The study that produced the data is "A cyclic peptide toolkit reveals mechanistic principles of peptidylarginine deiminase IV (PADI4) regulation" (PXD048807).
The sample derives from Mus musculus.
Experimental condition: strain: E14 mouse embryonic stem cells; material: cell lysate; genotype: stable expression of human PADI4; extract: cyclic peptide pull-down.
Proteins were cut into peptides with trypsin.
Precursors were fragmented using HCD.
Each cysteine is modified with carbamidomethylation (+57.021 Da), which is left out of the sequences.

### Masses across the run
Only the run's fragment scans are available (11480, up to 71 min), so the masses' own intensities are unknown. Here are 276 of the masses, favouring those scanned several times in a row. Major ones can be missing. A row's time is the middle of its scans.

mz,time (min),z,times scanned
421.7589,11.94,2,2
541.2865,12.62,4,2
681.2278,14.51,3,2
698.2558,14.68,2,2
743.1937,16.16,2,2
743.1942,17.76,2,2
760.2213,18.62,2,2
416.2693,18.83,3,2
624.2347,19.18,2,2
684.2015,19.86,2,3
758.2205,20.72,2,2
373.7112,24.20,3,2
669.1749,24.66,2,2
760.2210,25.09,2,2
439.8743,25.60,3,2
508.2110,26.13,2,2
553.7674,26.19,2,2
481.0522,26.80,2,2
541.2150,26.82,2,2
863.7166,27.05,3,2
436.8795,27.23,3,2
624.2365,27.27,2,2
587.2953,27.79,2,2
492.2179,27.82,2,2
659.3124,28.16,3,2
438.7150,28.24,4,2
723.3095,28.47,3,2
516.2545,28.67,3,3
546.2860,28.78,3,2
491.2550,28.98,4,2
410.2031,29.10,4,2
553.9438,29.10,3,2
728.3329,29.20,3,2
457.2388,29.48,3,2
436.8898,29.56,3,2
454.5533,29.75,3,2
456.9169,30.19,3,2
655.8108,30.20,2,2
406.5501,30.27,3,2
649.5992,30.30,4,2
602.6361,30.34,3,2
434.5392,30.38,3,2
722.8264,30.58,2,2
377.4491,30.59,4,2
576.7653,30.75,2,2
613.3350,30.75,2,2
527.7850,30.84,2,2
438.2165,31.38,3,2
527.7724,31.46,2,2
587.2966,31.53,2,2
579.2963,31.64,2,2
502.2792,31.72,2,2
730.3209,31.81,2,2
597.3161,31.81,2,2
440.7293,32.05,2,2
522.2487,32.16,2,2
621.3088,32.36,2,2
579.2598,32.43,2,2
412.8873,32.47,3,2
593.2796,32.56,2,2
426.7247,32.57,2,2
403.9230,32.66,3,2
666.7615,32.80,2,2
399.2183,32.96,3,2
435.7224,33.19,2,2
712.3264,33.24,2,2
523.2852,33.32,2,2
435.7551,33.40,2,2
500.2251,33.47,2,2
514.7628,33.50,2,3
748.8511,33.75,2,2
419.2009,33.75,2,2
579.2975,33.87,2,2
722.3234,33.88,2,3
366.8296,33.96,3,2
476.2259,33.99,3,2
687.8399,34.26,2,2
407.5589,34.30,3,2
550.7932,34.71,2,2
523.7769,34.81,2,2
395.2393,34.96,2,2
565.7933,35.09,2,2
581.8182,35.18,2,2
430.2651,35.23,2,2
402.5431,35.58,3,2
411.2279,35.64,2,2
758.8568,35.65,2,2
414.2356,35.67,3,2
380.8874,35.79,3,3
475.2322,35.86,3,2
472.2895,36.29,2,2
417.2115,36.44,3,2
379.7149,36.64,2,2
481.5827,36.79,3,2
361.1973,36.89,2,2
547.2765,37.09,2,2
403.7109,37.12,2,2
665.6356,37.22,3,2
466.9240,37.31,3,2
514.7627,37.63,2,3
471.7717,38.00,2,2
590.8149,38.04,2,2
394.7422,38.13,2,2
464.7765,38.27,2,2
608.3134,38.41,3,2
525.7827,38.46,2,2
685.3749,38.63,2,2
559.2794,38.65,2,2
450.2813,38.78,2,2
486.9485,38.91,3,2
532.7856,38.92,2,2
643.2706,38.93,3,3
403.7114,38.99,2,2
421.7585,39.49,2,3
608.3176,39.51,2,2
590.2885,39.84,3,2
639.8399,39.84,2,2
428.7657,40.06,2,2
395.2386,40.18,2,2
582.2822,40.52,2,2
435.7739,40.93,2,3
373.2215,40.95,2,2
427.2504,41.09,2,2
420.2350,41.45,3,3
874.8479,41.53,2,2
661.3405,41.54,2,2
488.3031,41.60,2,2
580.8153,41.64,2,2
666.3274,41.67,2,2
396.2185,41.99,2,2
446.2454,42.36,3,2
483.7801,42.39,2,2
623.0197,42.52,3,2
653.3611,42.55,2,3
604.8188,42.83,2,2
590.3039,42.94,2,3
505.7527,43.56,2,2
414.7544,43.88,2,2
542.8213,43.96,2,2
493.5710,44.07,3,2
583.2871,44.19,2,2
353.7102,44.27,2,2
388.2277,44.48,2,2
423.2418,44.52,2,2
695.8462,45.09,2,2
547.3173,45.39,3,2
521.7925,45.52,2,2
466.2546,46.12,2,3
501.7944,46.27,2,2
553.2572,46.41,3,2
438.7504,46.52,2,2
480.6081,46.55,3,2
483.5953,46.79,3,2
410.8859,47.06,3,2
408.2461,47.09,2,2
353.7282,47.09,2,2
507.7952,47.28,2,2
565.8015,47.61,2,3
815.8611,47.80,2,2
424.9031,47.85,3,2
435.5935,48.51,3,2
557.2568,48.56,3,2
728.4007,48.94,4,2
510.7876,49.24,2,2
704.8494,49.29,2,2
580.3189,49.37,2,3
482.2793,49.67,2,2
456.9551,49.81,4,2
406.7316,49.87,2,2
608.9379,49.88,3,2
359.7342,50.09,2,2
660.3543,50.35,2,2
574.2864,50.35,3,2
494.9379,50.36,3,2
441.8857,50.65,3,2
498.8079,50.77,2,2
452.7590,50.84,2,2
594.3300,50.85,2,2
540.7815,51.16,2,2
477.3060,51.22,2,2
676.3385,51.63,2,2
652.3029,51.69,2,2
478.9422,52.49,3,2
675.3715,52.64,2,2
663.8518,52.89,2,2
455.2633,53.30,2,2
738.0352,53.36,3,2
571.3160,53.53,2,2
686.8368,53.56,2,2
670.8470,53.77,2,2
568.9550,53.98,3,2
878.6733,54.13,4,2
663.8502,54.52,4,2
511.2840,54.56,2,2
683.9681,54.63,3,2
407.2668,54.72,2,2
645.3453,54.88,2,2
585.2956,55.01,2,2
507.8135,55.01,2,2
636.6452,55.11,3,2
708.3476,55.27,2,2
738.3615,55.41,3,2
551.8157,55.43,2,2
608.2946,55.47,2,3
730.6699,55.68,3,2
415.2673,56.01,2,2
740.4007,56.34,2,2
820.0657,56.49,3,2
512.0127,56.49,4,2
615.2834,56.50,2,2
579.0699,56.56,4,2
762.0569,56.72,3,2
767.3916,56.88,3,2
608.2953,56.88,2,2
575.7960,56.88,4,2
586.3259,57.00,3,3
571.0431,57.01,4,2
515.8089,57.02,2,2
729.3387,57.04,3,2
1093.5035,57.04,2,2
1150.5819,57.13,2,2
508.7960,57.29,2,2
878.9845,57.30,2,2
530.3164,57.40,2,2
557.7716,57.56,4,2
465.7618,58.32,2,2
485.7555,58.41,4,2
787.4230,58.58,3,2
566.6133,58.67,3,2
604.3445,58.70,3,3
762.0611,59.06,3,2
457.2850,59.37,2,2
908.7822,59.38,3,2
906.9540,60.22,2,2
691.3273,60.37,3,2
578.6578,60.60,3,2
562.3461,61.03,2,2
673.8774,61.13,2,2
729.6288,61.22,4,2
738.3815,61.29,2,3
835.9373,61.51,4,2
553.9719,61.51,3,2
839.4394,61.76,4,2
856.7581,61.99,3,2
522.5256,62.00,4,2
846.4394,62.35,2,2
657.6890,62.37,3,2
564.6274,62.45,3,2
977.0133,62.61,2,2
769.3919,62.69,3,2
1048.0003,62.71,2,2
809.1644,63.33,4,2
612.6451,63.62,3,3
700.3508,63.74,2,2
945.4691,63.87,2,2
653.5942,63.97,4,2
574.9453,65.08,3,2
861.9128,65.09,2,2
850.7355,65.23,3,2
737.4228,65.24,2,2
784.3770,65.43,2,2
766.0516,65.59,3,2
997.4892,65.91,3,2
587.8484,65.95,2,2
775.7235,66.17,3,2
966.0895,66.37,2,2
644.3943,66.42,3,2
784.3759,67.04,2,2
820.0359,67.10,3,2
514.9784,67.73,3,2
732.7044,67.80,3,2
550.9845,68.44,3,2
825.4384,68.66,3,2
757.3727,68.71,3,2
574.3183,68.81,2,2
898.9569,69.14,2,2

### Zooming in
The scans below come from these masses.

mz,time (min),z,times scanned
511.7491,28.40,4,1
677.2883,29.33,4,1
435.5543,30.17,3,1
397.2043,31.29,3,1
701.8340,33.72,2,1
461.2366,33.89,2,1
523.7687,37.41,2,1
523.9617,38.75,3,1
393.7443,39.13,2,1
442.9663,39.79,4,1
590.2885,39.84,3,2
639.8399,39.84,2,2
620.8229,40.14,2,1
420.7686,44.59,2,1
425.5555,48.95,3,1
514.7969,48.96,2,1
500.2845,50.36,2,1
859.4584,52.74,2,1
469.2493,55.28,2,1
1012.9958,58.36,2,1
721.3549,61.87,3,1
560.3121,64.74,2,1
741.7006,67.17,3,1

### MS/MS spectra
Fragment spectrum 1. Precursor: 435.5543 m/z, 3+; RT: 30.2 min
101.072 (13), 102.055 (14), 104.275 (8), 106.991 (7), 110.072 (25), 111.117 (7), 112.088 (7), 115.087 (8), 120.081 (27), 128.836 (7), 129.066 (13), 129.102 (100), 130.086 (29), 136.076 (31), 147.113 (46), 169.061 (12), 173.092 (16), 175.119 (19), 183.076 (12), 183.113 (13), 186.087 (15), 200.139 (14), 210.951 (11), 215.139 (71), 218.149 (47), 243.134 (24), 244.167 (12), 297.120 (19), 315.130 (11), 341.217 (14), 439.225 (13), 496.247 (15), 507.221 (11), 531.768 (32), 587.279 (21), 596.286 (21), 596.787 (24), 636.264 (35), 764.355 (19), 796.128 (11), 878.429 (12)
Labelled peaks: 147.113 (y1 +K); 218.149 (y2 +A); 507.221 (y4 +CE); 636.264 (y5 +E); 764.355 (y6 +K); 439.225 (y7++ +L); 496.247 (y8++ +N); 531.768 (y9++ +A); 596.286 (y10++ +E); 243.134 (b2 +LE); 129.102 (y1-H2O); 130.086 (y1-NH3); 200.139 (y2-H2O); 587.279 (y10-H2O++); 215.139 (a2); 186.087 (AN internal); 297.120 (EAN-H2O internal); 315.130 (EAN internal); 102.055 (immonium E); 596.787 (y10++ isotope)
Plausible peptides:
1. LEANLKECEAK: almost certain, 99%

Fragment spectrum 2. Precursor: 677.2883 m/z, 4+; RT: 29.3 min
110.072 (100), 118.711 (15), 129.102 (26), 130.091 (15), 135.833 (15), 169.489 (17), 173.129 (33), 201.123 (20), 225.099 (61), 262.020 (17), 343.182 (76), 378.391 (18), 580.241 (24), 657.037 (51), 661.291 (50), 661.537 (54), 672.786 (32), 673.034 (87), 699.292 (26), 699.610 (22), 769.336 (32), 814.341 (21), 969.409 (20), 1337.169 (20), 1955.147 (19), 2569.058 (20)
Labelled peaks: 343.182 (y5++); 699.292 (y18+++); 2569.058 (y23); 225.099 (b2 +HS); 769.336 (b8); 969.409 (b10 +AE); 661.291 (p-CH4SO++++); 672.786 (p-H2O++++); 673.034 (p-NH3++++); 173.129 (SL-CO internal); 201.123 (SL internal); 110.072 (immonium H); 661.537 (p-CH4SO++++ isotope)
Plausible peptides:
1. HSLASDSAAEDKDSM[Oxidation]ETDDCPRPR: highly likely, 90%

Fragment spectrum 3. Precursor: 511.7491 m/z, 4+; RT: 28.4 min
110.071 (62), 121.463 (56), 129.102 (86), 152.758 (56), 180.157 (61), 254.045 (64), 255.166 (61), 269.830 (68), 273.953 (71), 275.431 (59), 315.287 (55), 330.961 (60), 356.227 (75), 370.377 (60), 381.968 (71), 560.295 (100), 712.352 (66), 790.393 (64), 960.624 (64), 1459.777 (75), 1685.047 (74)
Labelled peaks: 560.295 (y4); 356.227 (b3 +KVQ)
Plausible peptides:
1. KVQPTGDENEEASVPCKR: about even, 60%

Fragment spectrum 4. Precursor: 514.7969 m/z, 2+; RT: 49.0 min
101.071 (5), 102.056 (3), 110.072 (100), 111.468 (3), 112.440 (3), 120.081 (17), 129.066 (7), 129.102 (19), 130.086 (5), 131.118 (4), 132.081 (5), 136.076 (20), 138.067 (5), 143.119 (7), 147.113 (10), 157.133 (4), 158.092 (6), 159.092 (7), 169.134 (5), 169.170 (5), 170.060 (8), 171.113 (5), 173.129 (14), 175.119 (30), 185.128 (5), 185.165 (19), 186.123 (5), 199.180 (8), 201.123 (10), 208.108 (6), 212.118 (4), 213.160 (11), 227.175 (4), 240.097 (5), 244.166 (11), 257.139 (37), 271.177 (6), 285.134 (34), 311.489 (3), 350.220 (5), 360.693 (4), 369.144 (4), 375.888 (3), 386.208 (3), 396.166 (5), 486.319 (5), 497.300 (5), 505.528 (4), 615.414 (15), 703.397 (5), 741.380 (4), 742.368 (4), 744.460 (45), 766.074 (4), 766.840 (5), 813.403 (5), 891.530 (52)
Labelled peaks: 175.119 (y1 +R); 615.414 (y5); 744.460 (y6 +E); 891.530 (y7 +F); 285.134 (b2 +HF); 158.092 (y1-NH3); 271.177 (y2-NH3); 396.166 (b3-H2O); 257.139 (a2); 199.180 (LL-CO internal); 227.175 (LL internal); 102.056 (immonium E); 110.072 (immonium H); 120.081 (immonium F)
Plausible peptides:
1. HFETLLLR: almost certain, 99%

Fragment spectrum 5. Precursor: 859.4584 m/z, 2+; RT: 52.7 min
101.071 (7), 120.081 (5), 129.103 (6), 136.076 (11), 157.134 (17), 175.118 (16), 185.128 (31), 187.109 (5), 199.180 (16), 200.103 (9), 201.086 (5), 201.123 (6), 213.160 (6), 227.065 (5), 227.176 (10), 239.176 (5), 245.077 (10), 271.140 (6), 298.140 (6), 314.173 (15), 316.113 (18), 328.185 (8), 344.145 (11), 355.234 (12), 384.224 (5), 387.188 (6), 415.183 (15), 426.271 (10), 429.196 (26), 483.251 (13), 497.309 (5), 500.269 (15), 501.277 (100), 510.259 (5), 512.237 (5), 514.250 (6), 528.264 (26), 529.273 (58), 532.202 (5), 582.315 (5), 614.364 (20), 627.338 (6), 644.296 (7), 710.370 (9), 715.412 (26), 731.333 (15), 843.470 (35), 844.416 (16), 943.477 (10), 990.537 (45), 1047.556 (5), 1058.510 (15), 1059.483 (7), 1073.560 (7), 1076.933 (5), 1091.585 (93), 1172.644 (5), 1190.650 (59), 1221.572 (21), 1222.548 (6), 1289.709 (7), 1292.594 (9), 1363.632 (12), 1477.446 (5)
Labelled peaks: 175.118 (y1 +R); 501.277 (y4 +PTQ); 614.364 (y5 +L); 715.412 (y6 +T); 843.470 (y7 +Q); 990.537 (y8 +F); 1091.585 (y9 +T); 1190.650 (y10 +V); 1289.709 (y11 +V); 185.128 (b2 +LA); 314.173 (b3 +E); 429.196 (b4 +D); 528.264 (b5 +V); 627.338 (b6 +V); 1073.560 (y9-H2O); 1172.644 (y10-H2O); 510.259 (b5-H2O); 710.370 (b7-H2O); 157.134 (a2); 500.269 (a5); 201.086 (AE internal); 201.123 (VT internal); 227.065 (ED-H2O internal); 245.077 (ED internal); 316.113 (AED internal); 344.145 (EDV internal); 415.183 (AEDV internal); 101.071 (immonium Q); 120.081 (immonium F)
Plausible peptides:
1. LAEDVVTFQTLPTQR: almost certain, 99%

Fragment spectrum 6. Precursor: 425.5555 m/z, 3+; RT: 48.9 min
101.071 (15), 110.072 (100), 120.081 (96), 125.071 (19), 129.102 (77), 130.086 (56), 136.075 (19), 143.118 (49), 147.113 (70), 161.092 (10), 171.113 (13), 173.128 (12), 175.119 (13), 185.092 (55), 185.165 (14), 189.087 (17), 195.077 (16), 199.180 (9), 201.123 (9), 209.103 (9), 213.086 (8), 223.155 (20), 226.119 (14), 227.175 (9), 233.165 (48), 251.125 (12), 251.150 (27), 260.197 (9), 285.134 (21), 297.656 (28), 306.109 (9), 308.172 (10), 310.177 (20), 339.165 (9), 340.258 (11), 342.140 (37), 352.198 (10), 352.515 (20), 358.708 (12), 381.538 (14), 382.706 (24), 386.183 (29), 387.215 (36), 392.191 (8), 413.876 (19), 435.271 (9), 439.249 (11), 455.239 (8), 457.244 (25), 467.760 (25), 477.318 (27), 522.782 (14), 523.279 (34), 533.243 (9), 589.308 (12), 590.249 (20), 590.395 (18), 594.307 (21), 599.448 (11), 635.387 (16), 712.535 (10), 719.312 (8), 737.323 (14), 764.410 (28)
Labelled peaks: 147.113 (y1 +K); 310.177 (y2 +Y); 457.244 (y3 +F); 594.307 (y4 +H); 297.656 (y4++); 764.410 (y6 +GL); 382.706 (y6++); 439.249 (y7++ +L); 467.760 (y8++ +G); 387.215 (y10+++ +PQ); 213.086 (b2 +DP); 129.102 (y1-H2O); 130.086 (y1-NH3); 523.279 (y9-NH3++); 195.077 (b2-H2O); 185.092 (a2); 143.118 (GL-CO internal); 171.113 (GL internal); 223.155 (LH-CO internal); 226.119 (PQ internal); 251.150 (LH internal); 285.134 (HF internal); 308.172 (GLH internal); 455.239 (GLHF internal); 101.071 (immonium Q); 110.072 (immonium H); 120.081 (immonium F); 136.075 (immonium Y)
Plausible peptides:
1. DPQGLGLHFYK: almost certain, 99%

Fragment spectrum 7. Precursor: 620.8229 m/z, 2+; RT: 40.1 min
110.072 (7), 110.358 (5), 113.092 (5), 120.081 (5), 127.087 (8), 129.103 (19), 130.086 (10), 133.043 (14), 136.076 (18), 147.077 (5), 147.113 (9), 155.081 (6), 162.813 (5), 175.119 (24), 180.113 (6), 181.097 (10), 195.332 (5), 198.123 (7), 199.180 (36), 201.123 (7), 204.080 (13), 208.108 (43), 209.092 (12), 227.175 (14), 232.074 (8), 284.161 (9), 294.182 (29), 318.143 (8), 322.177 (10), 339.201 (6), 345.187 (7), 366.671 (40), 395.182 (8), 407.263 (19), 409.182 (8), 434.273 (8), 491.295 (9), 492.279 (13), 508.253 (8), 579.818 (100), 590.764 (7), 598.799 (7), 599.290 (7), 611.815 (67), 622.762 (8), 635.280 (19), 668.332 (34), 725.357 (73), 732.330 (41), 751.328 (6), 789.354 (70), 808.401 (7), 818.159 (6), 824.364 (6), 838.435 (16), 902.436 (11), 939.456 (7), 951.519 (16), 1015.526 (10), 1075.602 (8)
Labelled peaks: 175.119 (y1 +R); 409.182 (y3 +SM[Oxidation]); 635.280 (y5 +PE); 318.143 (y5++); 732.330 (y6 +P); 366.671 (y6++); 789.354 (y7 +G); 395.182 (y7++); 902.436 (y8 +L); 1015.526 (y9 +L); 339.201 (b3 +QPL); 345.187 (y3-CH4SO); 668.332 (y6-CH4SO); 725.357 (y7-CH4SO); 838.435 (y8-CH4SO); 951.519 (y9-CH4SO); 208.108 (b2-H2O); 209.092 (b2-NH3); 322.177 (b3-NH3); 434.273 (b4-H2O); 491.295 (b5-H2O); 492.279 (b5-NH3); 198.123 (a2); 611.815 (p-H2O++); 127.087 (GP-CO internal); 155.081 (GP internal); 199.180 (LL-CO internal); 227.175 (LL internal)
Plausible peptides:
1. QPLLGPPESM[Oxidation]R: almost certain, 99%

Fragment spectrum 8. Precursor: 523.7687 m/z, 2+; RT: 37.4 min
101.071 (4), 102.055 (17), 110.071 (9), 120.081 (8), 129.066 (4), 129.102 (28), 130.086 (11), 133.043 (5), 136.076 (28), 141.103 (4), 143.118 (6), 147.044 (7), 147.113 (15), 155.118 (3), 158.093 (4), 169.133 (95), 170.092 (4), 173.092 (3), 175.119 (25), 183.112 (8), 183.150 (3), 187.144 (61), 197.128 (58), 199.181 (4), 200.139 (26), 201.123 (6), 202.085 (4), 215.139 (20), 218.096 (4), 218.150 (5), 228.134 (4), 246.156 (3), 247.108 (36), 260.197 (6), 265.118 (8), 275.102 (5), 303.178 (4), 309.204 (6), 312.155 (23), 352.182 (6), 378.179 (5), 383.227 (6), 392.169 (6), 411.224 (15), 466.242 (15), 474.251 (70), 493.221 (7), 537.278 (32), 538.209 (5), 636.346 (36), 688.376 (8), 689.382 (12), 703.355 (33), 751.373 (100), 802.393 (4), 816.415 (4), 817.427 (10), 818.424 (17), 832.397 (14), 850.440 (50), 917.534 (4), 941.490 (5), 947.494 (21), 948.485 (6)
Labelled peaks: 175.119 (y1 +R); 392.169 (y3 +CG); 493.221 (y4 +T); 703.355 (y6 +PL); 352.182 (y6++); 832.397 (y7 +E); 215.139 (b2 +TI); 158.093 (y1-NH3); 197.128 (b2-H2O); 187.144 (a2); 102.055 (immonium E); 133.043 (immonium C(cam))
Plausible peptides:
1. TIEPLTCGR: almost certain, 99%

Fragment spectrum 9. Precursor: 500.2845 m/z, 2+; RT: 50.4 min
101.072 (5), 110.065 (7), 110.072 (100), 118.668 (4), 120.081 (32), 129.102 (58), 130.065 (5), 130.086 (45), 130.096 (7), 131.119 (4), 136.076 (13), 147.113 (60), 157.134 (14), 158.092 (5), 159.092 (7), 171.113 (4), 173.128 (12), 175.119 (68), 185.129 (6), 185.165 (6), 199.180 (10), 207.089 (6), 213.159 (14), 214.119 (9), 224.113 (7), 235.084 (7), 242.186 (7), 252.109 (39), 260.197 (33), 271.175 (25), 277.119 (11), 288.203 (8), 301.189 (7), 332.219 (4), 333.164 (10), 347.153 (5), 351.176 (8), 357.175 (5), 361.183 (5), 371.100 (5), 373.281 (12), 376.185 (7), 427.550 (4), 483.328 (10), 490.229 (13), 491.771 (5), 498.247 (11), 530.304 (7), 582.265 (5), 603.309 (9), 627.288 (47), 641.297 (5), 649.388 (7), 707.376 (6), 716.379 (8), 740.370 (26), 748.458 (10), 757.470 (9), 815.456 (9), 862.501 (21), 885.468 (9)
Labelled peaks: 147.113 (y1 +K); 260.197 (y2 +L); 373.281 (y3 +I); 649.388 (y5 +FE); 748.458 (y6 +V); 862.501 (y7 +N); 252.109 (b2 +HN); 351.176 (b3 +V); 498.247 (b4 +F); 627.288 (b5 +E); 740.370 (b6 +I); 129.102 (y1-H2O); 130.086 (y1-NH3); 242.186 (y2-H2O); 235.084 (b2-NH3); 333.164 (b3-H2O); 224.113 (a2); 491.771 (p-NH3++); 214.119 (NV internal); 277.119 (FE internal); 376.185 (VFE internal); 490.229 (NVFE internal); 110.072 (immonium H); 120.081 (immonium F)
Plausible peptides:
1. HNVFEILK: almost certain, 99%

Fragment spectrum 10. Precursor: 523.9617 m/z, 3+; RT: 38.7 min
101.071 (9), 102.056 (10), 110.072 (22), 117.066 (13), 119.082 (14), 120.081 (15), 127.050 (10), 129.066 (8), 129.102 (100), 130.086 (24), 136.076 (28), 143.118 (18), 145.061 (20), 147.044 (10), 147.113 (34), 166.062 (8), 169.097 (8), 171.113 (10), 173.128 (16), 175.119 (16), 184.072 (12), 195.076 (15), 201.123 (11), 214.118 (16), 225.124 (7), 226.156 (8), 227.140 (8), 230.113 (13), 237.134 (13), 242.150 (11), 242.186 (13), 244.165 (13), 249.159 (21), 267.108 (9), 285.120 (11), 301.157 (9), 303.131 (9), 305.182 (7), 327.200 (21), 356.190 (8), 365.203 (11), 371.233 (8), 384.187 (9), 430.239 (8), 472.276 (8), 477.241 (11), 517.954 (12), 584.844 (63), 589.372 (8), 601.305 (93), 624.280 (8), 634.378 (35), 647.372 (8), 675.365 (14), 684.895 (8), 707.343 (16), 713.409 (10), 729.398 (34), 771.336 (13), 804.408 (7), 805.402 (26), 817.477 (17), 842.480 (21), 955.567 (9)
Labelled peaks: 175.119 (y1 +R); 601.305 (y5); 301.157 (y5++); 729.398 (y6 +K); 365.203 (y6++); 842.480 (y7 +L); 955.567 (y8 +L); 584.844 (y11++ +GGV); 634.378 (y12++ +V); 684.895 (y13++ +T); 713.409 (y14++ +G); 145.061 (b2 +GS); 303.131 (b4 +GT); 127.050 (b2-H2O); 184.072 (b3-H2O); 285.120 (b4-H2O); 384.187 (b5-H2O); 117.066 (a2); 517.954 (p-H2O+++); 214.118 (VGG internal); 327.200 (GGVL internal); 101.071 (immonium Q)
Plausible peptides:
1. GSGTVGGVLLKPSNQR: almost certain, 99%

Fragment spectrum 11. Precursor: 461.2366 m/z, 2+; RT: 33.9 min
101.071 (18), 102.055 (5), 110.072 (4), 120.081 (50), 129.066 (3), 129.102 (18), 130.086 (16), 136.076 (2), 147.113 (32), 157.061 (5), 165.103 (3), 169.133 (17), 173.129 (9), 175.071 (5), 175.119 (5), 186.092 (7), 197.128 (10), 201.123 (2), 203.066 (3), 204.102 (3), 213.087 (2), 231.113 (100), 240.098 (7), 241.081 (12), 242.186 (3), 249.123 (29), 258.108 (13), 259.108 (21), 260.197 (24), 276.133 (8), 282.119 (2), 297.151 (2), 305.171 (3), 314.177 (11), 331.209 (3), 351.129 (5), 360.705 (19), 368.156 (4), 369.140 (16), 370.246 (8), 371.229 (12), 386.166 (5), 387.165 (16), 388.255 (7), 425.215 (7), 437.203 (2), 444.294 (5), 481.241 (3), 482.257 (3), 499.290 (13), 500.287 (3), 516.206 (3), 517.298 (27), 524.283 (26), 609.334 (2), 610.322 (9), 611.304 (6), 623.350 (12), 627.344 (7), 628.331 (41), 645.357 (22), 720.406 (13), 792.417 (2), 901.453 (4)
Labelled peaks: 147.113 (y1 +K); 260.197 (y2 +L); 388.255 (y3 +Q); 517.298 (y4 +E); 645.357 (y5 +Q); 129.102 (y1-H2O); 130.086 (y1-NH3); 242.186 (y2-H2O); 370.246 (y3-H2O); 371.229 (y3-NH3); 499.290 (y4-H2O); 627.344 (y5-H2O); 628.331 (y5-NH3); 314.177 (y5-H2O++); 259.108 (b2-H2O); 387.165 (b3-H2O); 516.206 (b4-H2O); 102.055 (a1); 249.123 (a2); 240.098 (QE-H2O internal); 258.108 (QE internal); 276.133 (FQ internal); 368.156 (QEQ-H2O internal); 386.166 (QEQ internal); 101.071 (immonium Q); 120.081 (immonium F)
Plausible peptides:
1. EFQEQLK: almost certain, 99%

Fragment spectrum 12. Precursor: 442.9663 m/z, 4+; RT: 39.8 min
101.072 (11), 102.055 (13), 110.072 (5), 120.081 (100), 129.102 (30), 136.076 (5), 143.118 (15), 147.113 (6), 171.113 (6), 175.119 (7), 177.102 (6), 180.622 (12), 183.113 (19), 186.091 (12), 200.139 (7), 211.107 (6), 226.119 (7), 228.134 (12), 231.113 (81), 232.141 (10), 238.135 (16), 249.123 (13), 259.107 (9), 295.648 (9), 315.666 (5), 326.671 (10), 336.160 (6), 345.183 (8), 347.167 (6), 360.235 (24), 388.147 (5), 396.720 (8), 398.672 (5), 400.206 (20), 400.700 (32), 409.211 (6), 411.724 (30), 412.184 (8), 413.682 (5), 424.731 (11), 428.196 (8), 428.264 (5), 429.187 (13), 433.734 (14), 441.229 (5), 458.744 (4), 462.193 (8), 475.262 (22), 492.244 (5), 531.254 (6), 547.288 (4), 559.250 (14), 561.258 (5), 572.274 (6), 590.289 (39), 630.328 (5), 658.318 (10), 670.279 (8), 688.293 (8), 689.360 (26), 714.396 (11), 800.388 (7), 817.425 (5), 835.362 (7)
Labelled peaks: 147.113 (y1 +K); 360.235 (y3 +GR); 180.622 (y3++); 475.262 (y4 +D); 238.135 (y4++); 590.289 (y5 +D); 295.648 (y5++); 689.360 (y6 +V); 345.183 (y6++); 817.425 (y7 +Q); 409.211 (y7++); 458.744 (y8++ +V); 129.102 (y1-H2O); 572.274 (y5-H2O); 800.388 (y7-NH3); 400.206 (y7-H2O++); 400.700 (y7-NH3++); 259.107 (b2-H2O); 388.147 (b3-H2O); 688.293 (b6-H2O); 835.362 (b7-H2O); 102.055 (a1); 249.123 (a2); 200.139 (VQ-CO internal); 228.134 (VQ internal); 101.072 (immonium Q); 120.081 (immonium F)
Plausible peptides:
1. EFEDKGFVQVDDGRK: almost certain, 99%

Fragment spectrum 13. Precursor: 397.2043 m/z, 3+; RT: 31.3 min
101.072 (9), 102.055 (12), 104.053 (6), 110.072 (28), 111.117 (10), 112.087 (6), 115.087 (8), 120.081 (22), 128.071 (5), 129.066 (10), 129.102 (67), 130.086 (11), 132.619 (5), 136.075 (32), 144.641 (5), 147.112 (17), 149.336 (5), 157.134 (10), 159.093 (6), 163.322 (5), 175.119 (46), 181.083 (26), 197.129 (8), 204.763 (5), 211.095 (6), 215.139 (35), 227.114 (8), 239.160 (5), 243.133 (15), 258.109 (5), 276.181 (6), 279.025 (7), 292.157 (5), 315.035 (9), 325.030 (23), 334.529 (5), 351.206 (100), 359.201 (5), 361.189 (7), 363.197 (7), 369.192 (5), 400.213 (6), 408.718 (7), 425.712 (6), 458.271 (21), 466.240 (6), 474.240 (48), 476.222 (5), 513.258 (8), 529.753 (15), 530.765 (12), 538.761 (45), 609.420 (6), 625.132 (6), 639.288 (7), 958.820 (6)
Labelled peaks: 175.119 (y1 +R); 458.271 (y4 +PVS); 351.206 (y6++ +SR); 408.718 (y7++ +D); 474.240 (y8++ +M); 538.761 (y9++ +E); 243.133 (b2 +LE); 529.753 (y9-H2O++); 215.139 (a2); 197.129 (PV internal); 102.055 (immonium E); 104.053 (immonium M); 112.087 (immonium R-NH3)
Plausible peptides:
1. LEMDSRPVSR: almost certain, 99%

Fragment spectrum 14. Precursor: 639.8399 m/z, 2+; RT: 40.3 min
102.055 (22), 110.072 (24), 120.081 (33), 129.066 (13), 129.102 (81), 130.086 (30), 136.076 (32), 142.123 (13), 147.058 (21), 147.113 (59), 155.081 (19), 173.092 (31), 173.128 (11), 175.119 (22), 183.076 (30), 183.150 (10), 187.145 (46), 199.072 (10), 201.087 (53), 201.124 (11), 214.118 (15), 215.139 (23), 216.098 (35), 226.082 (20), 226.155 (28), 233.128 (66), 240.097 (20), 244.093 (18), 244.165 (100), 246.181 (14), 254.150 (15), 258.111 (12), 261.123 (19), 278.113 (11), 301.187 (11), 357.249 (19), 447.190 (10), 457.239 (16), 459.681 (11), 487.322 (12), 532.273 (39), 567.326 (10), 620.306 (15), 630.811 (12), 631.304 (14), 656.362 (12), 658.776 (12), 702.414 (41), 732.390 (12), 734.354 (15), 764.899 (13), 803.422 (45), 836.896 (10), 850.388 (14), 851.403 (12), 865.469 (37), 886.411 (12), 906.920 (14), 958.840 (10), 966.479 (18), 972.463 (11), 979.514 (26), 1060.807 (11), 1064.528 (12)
Labelled peaks: 147.113 (y1 +K); 246.181 (y2 +V); 487.322 (y4 +QL); 702.414 (y6 +SQ); 865.469 (y7 +Y); 979.514 (y8 +N); 201.087 (b2 +EA); 129.102 (y1-H2O); 130.086 (y1-NH3); 183.076 (b2-H2O); 102.055 (a1); 173.092 (a2); 457.239 (SQQL internal); 136.076 (immonium Y)
Plausible peptides:
1. EAVNYSQQLVK: almost certain, 99%

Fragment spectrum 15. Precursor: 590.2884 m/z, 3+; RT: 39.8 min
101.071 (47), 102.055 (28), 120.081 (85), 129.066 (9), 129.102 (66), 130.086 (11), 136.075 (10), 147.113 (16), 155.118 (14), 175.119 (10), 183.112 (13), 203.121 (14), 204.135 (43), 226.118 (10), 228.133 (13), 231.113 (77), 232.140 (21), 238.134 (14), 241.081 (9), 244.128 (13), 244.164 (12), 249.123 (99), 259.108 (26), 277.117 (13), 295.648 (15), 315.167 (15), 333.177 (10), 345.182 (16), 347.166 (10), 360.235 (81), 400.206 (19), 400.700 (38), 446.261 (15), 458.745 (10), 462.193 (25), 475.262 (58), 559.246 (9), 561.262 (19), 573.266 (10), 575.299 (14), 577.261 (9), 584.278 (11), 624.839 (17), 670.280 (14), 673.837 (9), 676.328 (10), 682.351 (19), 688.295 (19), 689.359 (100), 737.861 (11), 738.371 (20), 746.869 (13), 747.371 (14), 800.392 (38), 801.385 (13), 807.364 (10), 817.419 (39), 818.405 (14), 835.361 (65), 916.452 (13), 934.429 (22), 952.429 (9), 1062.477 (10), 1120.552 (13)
The same neutral mass as scan 12, in a different charge state and at about the same time. The peaks in common include that scan's y3, y4, y4++, y5++, y6, y6++, y7 and y8++.
Labelled peaks: 147.113 (y1 +K); 360.235 (y3 +GR); 475.262 (y4 +D); 238.134 (y4++); 295.648 (y5++ +D); 689.359 (y6 +V); 345.182 (y6++); 817.419 (y7 +Q); 458.745 (y8++ +V); 624.839 (y11++ +KGF); 682.351 (y12++ +D); 746.869 (y13++ +E); 277.117 (b2 +EF); 952.429 (b8); 129.102 (y1-H2O); 130.086 (y1-NH3); 573.266 (y5-NH3); 800.392 (y7-NH3); 400.206 (y7-H2O++); 400.700 (y7-NH3++); 673.837 (y12-NH3++); 737.861 (y13-H2O++); 259.108 (b2-H2O); 688.295 (b6-H2O); 835.361 (b7-H2O); 934.429 (b8-H2O); 1062.477 (b9-H2O); 102.055 (a1); 249.123 (a2); 584.278 (p-H2O+++); 228.133 (VQ internal); 244.128 (DK internal); 101.071 (immonium Q); 120.081 (immonium F); 747.371 (y13++ isotope)
Plausible peptides:
1. EFEDKGFVQVDDGRK: almost certain, 99%

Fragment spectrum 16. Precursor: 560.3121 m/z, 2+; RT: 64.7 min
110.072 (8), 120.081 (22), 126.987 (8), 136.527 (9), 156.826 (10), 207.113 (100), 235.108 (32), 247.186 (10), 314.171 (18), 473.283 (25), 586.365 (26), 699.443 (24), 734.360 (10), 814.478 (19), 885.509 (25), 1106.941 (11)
Labelled peaks: 473.283 (y4); 586.365 (y5 +I); 699.443 (y6 +L); 814.478 (y7 +D); 885.509 (y8 +A); 235.108 (b2 +SF); 207.113 (a2); 120.081 (immonium F)
Plausible peptides:
1. SFADLIANLR: almost certain, 99%

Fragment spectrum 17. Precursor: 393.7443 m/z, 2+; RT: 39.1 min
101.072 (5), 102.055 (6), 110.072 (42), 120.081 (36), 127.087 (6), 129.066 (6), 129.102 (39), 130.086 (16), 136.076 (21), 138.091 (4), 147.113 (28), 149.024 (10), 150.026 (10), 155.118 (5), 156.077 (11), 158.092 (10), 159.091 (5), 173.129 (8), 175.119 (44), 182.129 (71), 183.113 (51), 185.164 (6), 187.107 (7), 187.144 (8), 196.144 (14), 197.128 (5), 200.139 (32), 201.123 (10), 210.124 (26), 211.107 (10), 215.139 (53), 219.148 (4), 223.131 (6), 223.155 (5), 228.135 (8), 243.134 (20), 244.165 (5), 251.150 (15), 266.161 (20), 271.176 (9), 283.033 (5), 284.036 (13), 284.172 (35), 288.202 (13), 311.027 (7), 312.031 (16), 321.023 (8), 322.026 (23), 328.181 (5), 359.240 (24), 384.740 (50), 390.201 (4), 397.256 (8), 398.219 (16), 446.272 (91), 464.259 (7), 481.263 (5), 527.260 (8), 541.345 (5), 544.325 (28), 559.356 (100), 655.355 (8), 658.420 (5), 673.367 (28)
Labelled peaks: 175.119 (y1 +R); 288.202 (y2 +L); 359.240 (y3 +A); 446.272 (y4 +S); 559.356 (y5 +L); 658.420 (y6 +V); 228.135 (b2 +QV); 158.092 (y1-NH3); 271.176 (y2-NH3); 541.345 (y5-H2O); 210.124 (b2-H2O); 211.107 (b2-NH3); 101.072 (a1); 200.139 (a2); 384.740 (p-H2O++)
Plausible peptides:
1. QVLSALR: almost certain, 99%

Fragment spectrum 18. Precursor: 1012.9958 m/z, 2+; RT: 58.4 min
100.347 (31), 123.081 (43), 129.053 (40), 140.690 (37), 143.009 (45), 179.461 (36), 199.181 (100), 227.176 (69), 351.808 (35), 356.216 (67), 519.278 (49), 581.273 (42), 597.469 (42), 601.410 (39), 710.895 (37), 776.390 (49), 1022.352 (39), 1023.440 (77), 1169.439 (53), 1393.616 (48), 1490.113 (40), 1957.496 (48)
Labelled peaks: 776.390 (y7); 1023.440 (y9 +SC); 1393.616 (y12 +QEI); 227.176 (b2 +LL); 356.216 (b3 +E); 519.278 (b4 +Y); 199.181 (a2)
Plausible peptides:
1. LLEYIQEISCASDQVEK: highly likely, 90%

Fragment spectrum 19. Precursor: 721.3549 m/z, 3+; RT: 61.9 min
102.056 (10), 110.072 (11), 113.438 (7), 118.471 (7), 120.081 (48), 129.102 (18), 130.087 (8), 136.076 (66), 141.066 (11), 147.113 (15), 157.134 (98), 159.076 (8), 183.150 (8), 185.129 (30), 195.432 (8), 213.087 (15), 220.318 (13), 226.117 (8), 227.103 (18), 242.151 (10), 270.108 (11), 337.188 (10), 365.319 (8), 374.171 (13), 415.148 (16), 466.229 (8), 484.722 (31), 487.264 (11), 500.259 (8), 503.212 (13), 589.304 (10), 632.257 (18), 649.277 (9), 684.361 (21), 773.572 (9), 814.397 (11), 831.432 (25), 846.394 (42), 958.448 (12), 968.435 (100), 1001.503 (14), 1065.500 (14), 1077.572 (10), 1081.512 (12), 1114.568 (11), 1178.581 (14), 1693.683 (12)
Labelled peaks: 147.113 (y1 +K); 337.188 (y2 +W[Trp->Kynurenin]); 466.229 (y3 +E); 968.435 (y7); 484.722 (y7++); 684.361 (b6); 831.432 (b7 +F); 1081.512 (b9 +YS); 129.102 (y1-H2O); 130.087 (y1-NH3); 226.117 (b2-NH3); 814.397 (b7-NH3); 589.304 (b10-NH3++); 157.134 (IA-CO internal); 185.129 (IA internal); 227.103 (PE internal); 374.171 (PEF internal); 503.212 (PEFE internal); 632.257 (PEFEE internal); 102.056 (immonium E); 120.081 (immonium F); 136.076 (immonium Y)
Plausible peptides:
1. NKQEIAFYSLPEFEEW[Trp->Kynurenin]K: about even, 40%

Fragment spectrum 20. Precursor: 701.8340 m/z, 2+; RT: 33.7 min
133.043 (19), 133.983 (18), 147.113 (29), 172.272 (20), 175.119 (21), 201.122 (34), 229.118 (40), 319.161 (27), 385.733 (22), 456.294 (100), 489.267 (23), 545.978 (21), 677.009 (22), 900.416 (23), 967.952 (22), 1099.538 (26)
Labelled peaks: 147.113 (y1 +K); 319.161 (y3 +GD); 489.267 (y5 +AV); 229.118 (b2 +LD); 201.122 (a2); 133.043 (immonium C(cam))
Plausible peptides:
1. LDSSTCLHAVGDK: highly likely, 90%

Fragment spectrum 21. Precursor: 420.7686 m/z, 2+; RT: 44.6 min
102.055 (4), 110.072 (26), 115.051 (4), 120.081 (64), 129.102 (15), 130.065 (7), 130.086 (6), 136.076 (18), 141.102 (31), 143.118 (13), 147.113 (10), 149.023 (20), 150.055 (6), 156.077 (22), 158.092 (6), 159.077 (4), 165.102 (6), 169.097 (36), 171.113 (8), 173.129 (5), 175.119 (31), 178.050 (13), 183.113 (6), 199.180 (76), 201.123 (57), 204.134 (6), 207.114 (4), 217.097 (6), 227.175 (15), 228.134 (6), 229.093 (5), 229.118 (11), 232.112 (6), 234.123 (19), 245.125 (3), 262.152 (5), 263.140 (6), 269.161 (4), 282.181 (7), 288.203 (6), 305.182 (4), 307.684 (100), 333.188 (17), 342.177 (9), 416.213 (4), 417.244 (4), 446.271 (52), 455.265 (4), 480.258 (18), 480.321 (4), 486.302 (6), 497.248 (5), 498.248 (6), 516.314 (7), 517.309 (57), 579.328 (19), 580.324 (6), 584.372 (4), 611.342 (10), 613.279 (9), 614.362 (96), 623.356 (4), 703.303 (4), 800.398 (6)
Labelled peaks: 175.119 (y1 +R); 333.188 (y3 +SA); 446.271 (y4 +L); 517.309 (y5 +A); 614.362 (y6 +P); 307.684 (y6++); 227.175 (b2 +LL); 158.092 (y1-NH3); 199.180 (a2); 141.102 (PA-CO internal); 159.077 (SA internal); 169.097 (PA internal); 173.129 (LS-CO internal); 183.113 (LS-H2O internal); 201.123 (LS internal); 282.181 (LPA internal)
Plausible peptides:
1. LLPALSAR: almost certain, 98%

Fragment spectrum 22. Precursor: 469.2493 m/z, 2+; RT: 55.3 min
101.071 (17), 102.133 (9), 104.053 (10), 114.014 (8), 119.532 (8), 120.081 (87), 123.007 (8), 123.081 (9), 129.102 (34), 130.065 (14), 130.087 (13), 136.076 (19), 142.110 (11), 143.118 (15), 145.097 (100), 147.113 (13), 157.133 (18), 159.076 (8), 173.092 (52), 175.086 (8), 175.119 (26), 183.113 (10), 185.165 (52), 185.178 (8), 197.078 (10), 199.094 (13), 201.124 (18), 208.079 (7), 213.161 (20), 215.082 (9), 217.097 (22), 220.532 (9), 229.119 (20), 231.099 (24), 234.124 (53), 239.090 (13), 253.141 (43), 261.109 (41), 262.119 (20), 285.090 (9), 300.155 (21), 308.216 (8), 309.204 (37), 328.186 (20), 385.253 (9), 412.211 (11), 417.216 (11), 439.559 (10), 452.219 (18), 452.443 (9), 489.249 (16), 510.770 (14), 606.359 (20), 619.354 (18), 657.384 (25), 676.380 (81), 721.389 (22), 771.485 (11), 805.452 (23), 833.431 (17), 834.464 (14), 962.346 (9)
Labelled peaks: -
Plausible peptides: unidentified

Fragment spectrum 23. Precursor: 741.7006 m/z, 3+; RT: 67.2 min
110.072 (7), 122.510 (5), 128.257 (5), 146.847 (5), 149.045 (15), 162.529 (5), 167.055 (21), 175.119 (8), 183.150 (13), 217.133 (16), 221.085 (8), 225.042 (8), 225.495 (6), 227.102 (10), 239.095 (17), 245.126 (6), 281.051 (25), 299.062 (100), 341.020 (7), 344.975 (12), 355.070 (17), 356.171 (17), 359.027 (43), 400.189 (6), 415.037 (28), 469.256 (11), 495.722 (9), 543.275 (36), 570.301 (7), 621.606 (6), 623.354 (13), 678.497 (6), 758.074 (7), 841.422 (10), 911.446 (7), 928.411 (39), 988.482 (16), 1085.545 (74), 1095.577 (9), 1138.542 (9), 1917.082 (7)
Labelled peaks: 175.119 (y1 +R); 623.354 (y5); 841.422 (y6 +W[Dioxidation]); 988.482 (y7 +F); 1085.545 (y8 +P); 543.275 (y8++); 356.171 (b3 +AFH); 469.256 (b4 +I); 570.301 (b5 +T); 400.189 (b7++ +ND); 928.411 (b8 +E); 1138.542 (b10 +PI); 245.126 (y2-NH3); 110.072 (immonium H)
Plausible peptides:
1. AFHITNDEPIPFW[Dioxidation]TFLSR: highly likely, 90%

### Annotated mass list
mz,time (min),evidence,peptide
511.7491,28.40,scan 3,KVQPTGDENEEASVPCKR (uncertain)
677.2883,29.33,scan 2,HSLASDSAAEDKDSM[Oxidation]ETDDCPRPR
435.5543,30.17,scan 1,LEANLKECEAK
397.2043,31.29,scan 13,LEMDSRPVSR
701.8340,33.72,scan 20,LDSSTCLHAVGDK
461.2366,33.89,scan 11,EFQEQLK
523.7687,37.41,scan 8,TIEPLTCGR
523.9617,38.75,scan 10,GSGTVGGVLLKPSNQR
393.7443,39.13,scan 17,QVLSALR
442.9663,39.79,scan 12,EFEDKGFVQVDDGRK
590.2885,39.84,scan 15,EFEDKGFVQVDDGRK
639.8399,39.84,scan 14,EAVNYSQQLVK
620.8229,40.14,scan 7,QPLLGPPESM[Oxidation]R
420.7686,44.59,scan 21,LLPALSAR
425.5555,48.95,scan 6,DPQGLGLHFYK
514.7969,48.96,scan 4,HFETLLLR
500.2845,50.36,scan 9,HNVFEILK
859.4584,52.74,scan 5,LAEDVVTFQTLPTQR
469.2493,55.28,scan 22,unlabelled
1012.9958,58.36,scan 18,LLEYIQEISCASDQVEK
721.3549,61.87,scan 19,NKQEIAFYSLPEFEEW[Trp->Kynurenin]K (only a guess)
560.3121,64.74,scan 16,SFADLIANLR
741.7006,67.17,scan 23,AFHITNDEPIPFW[Dioxidation]TFLSR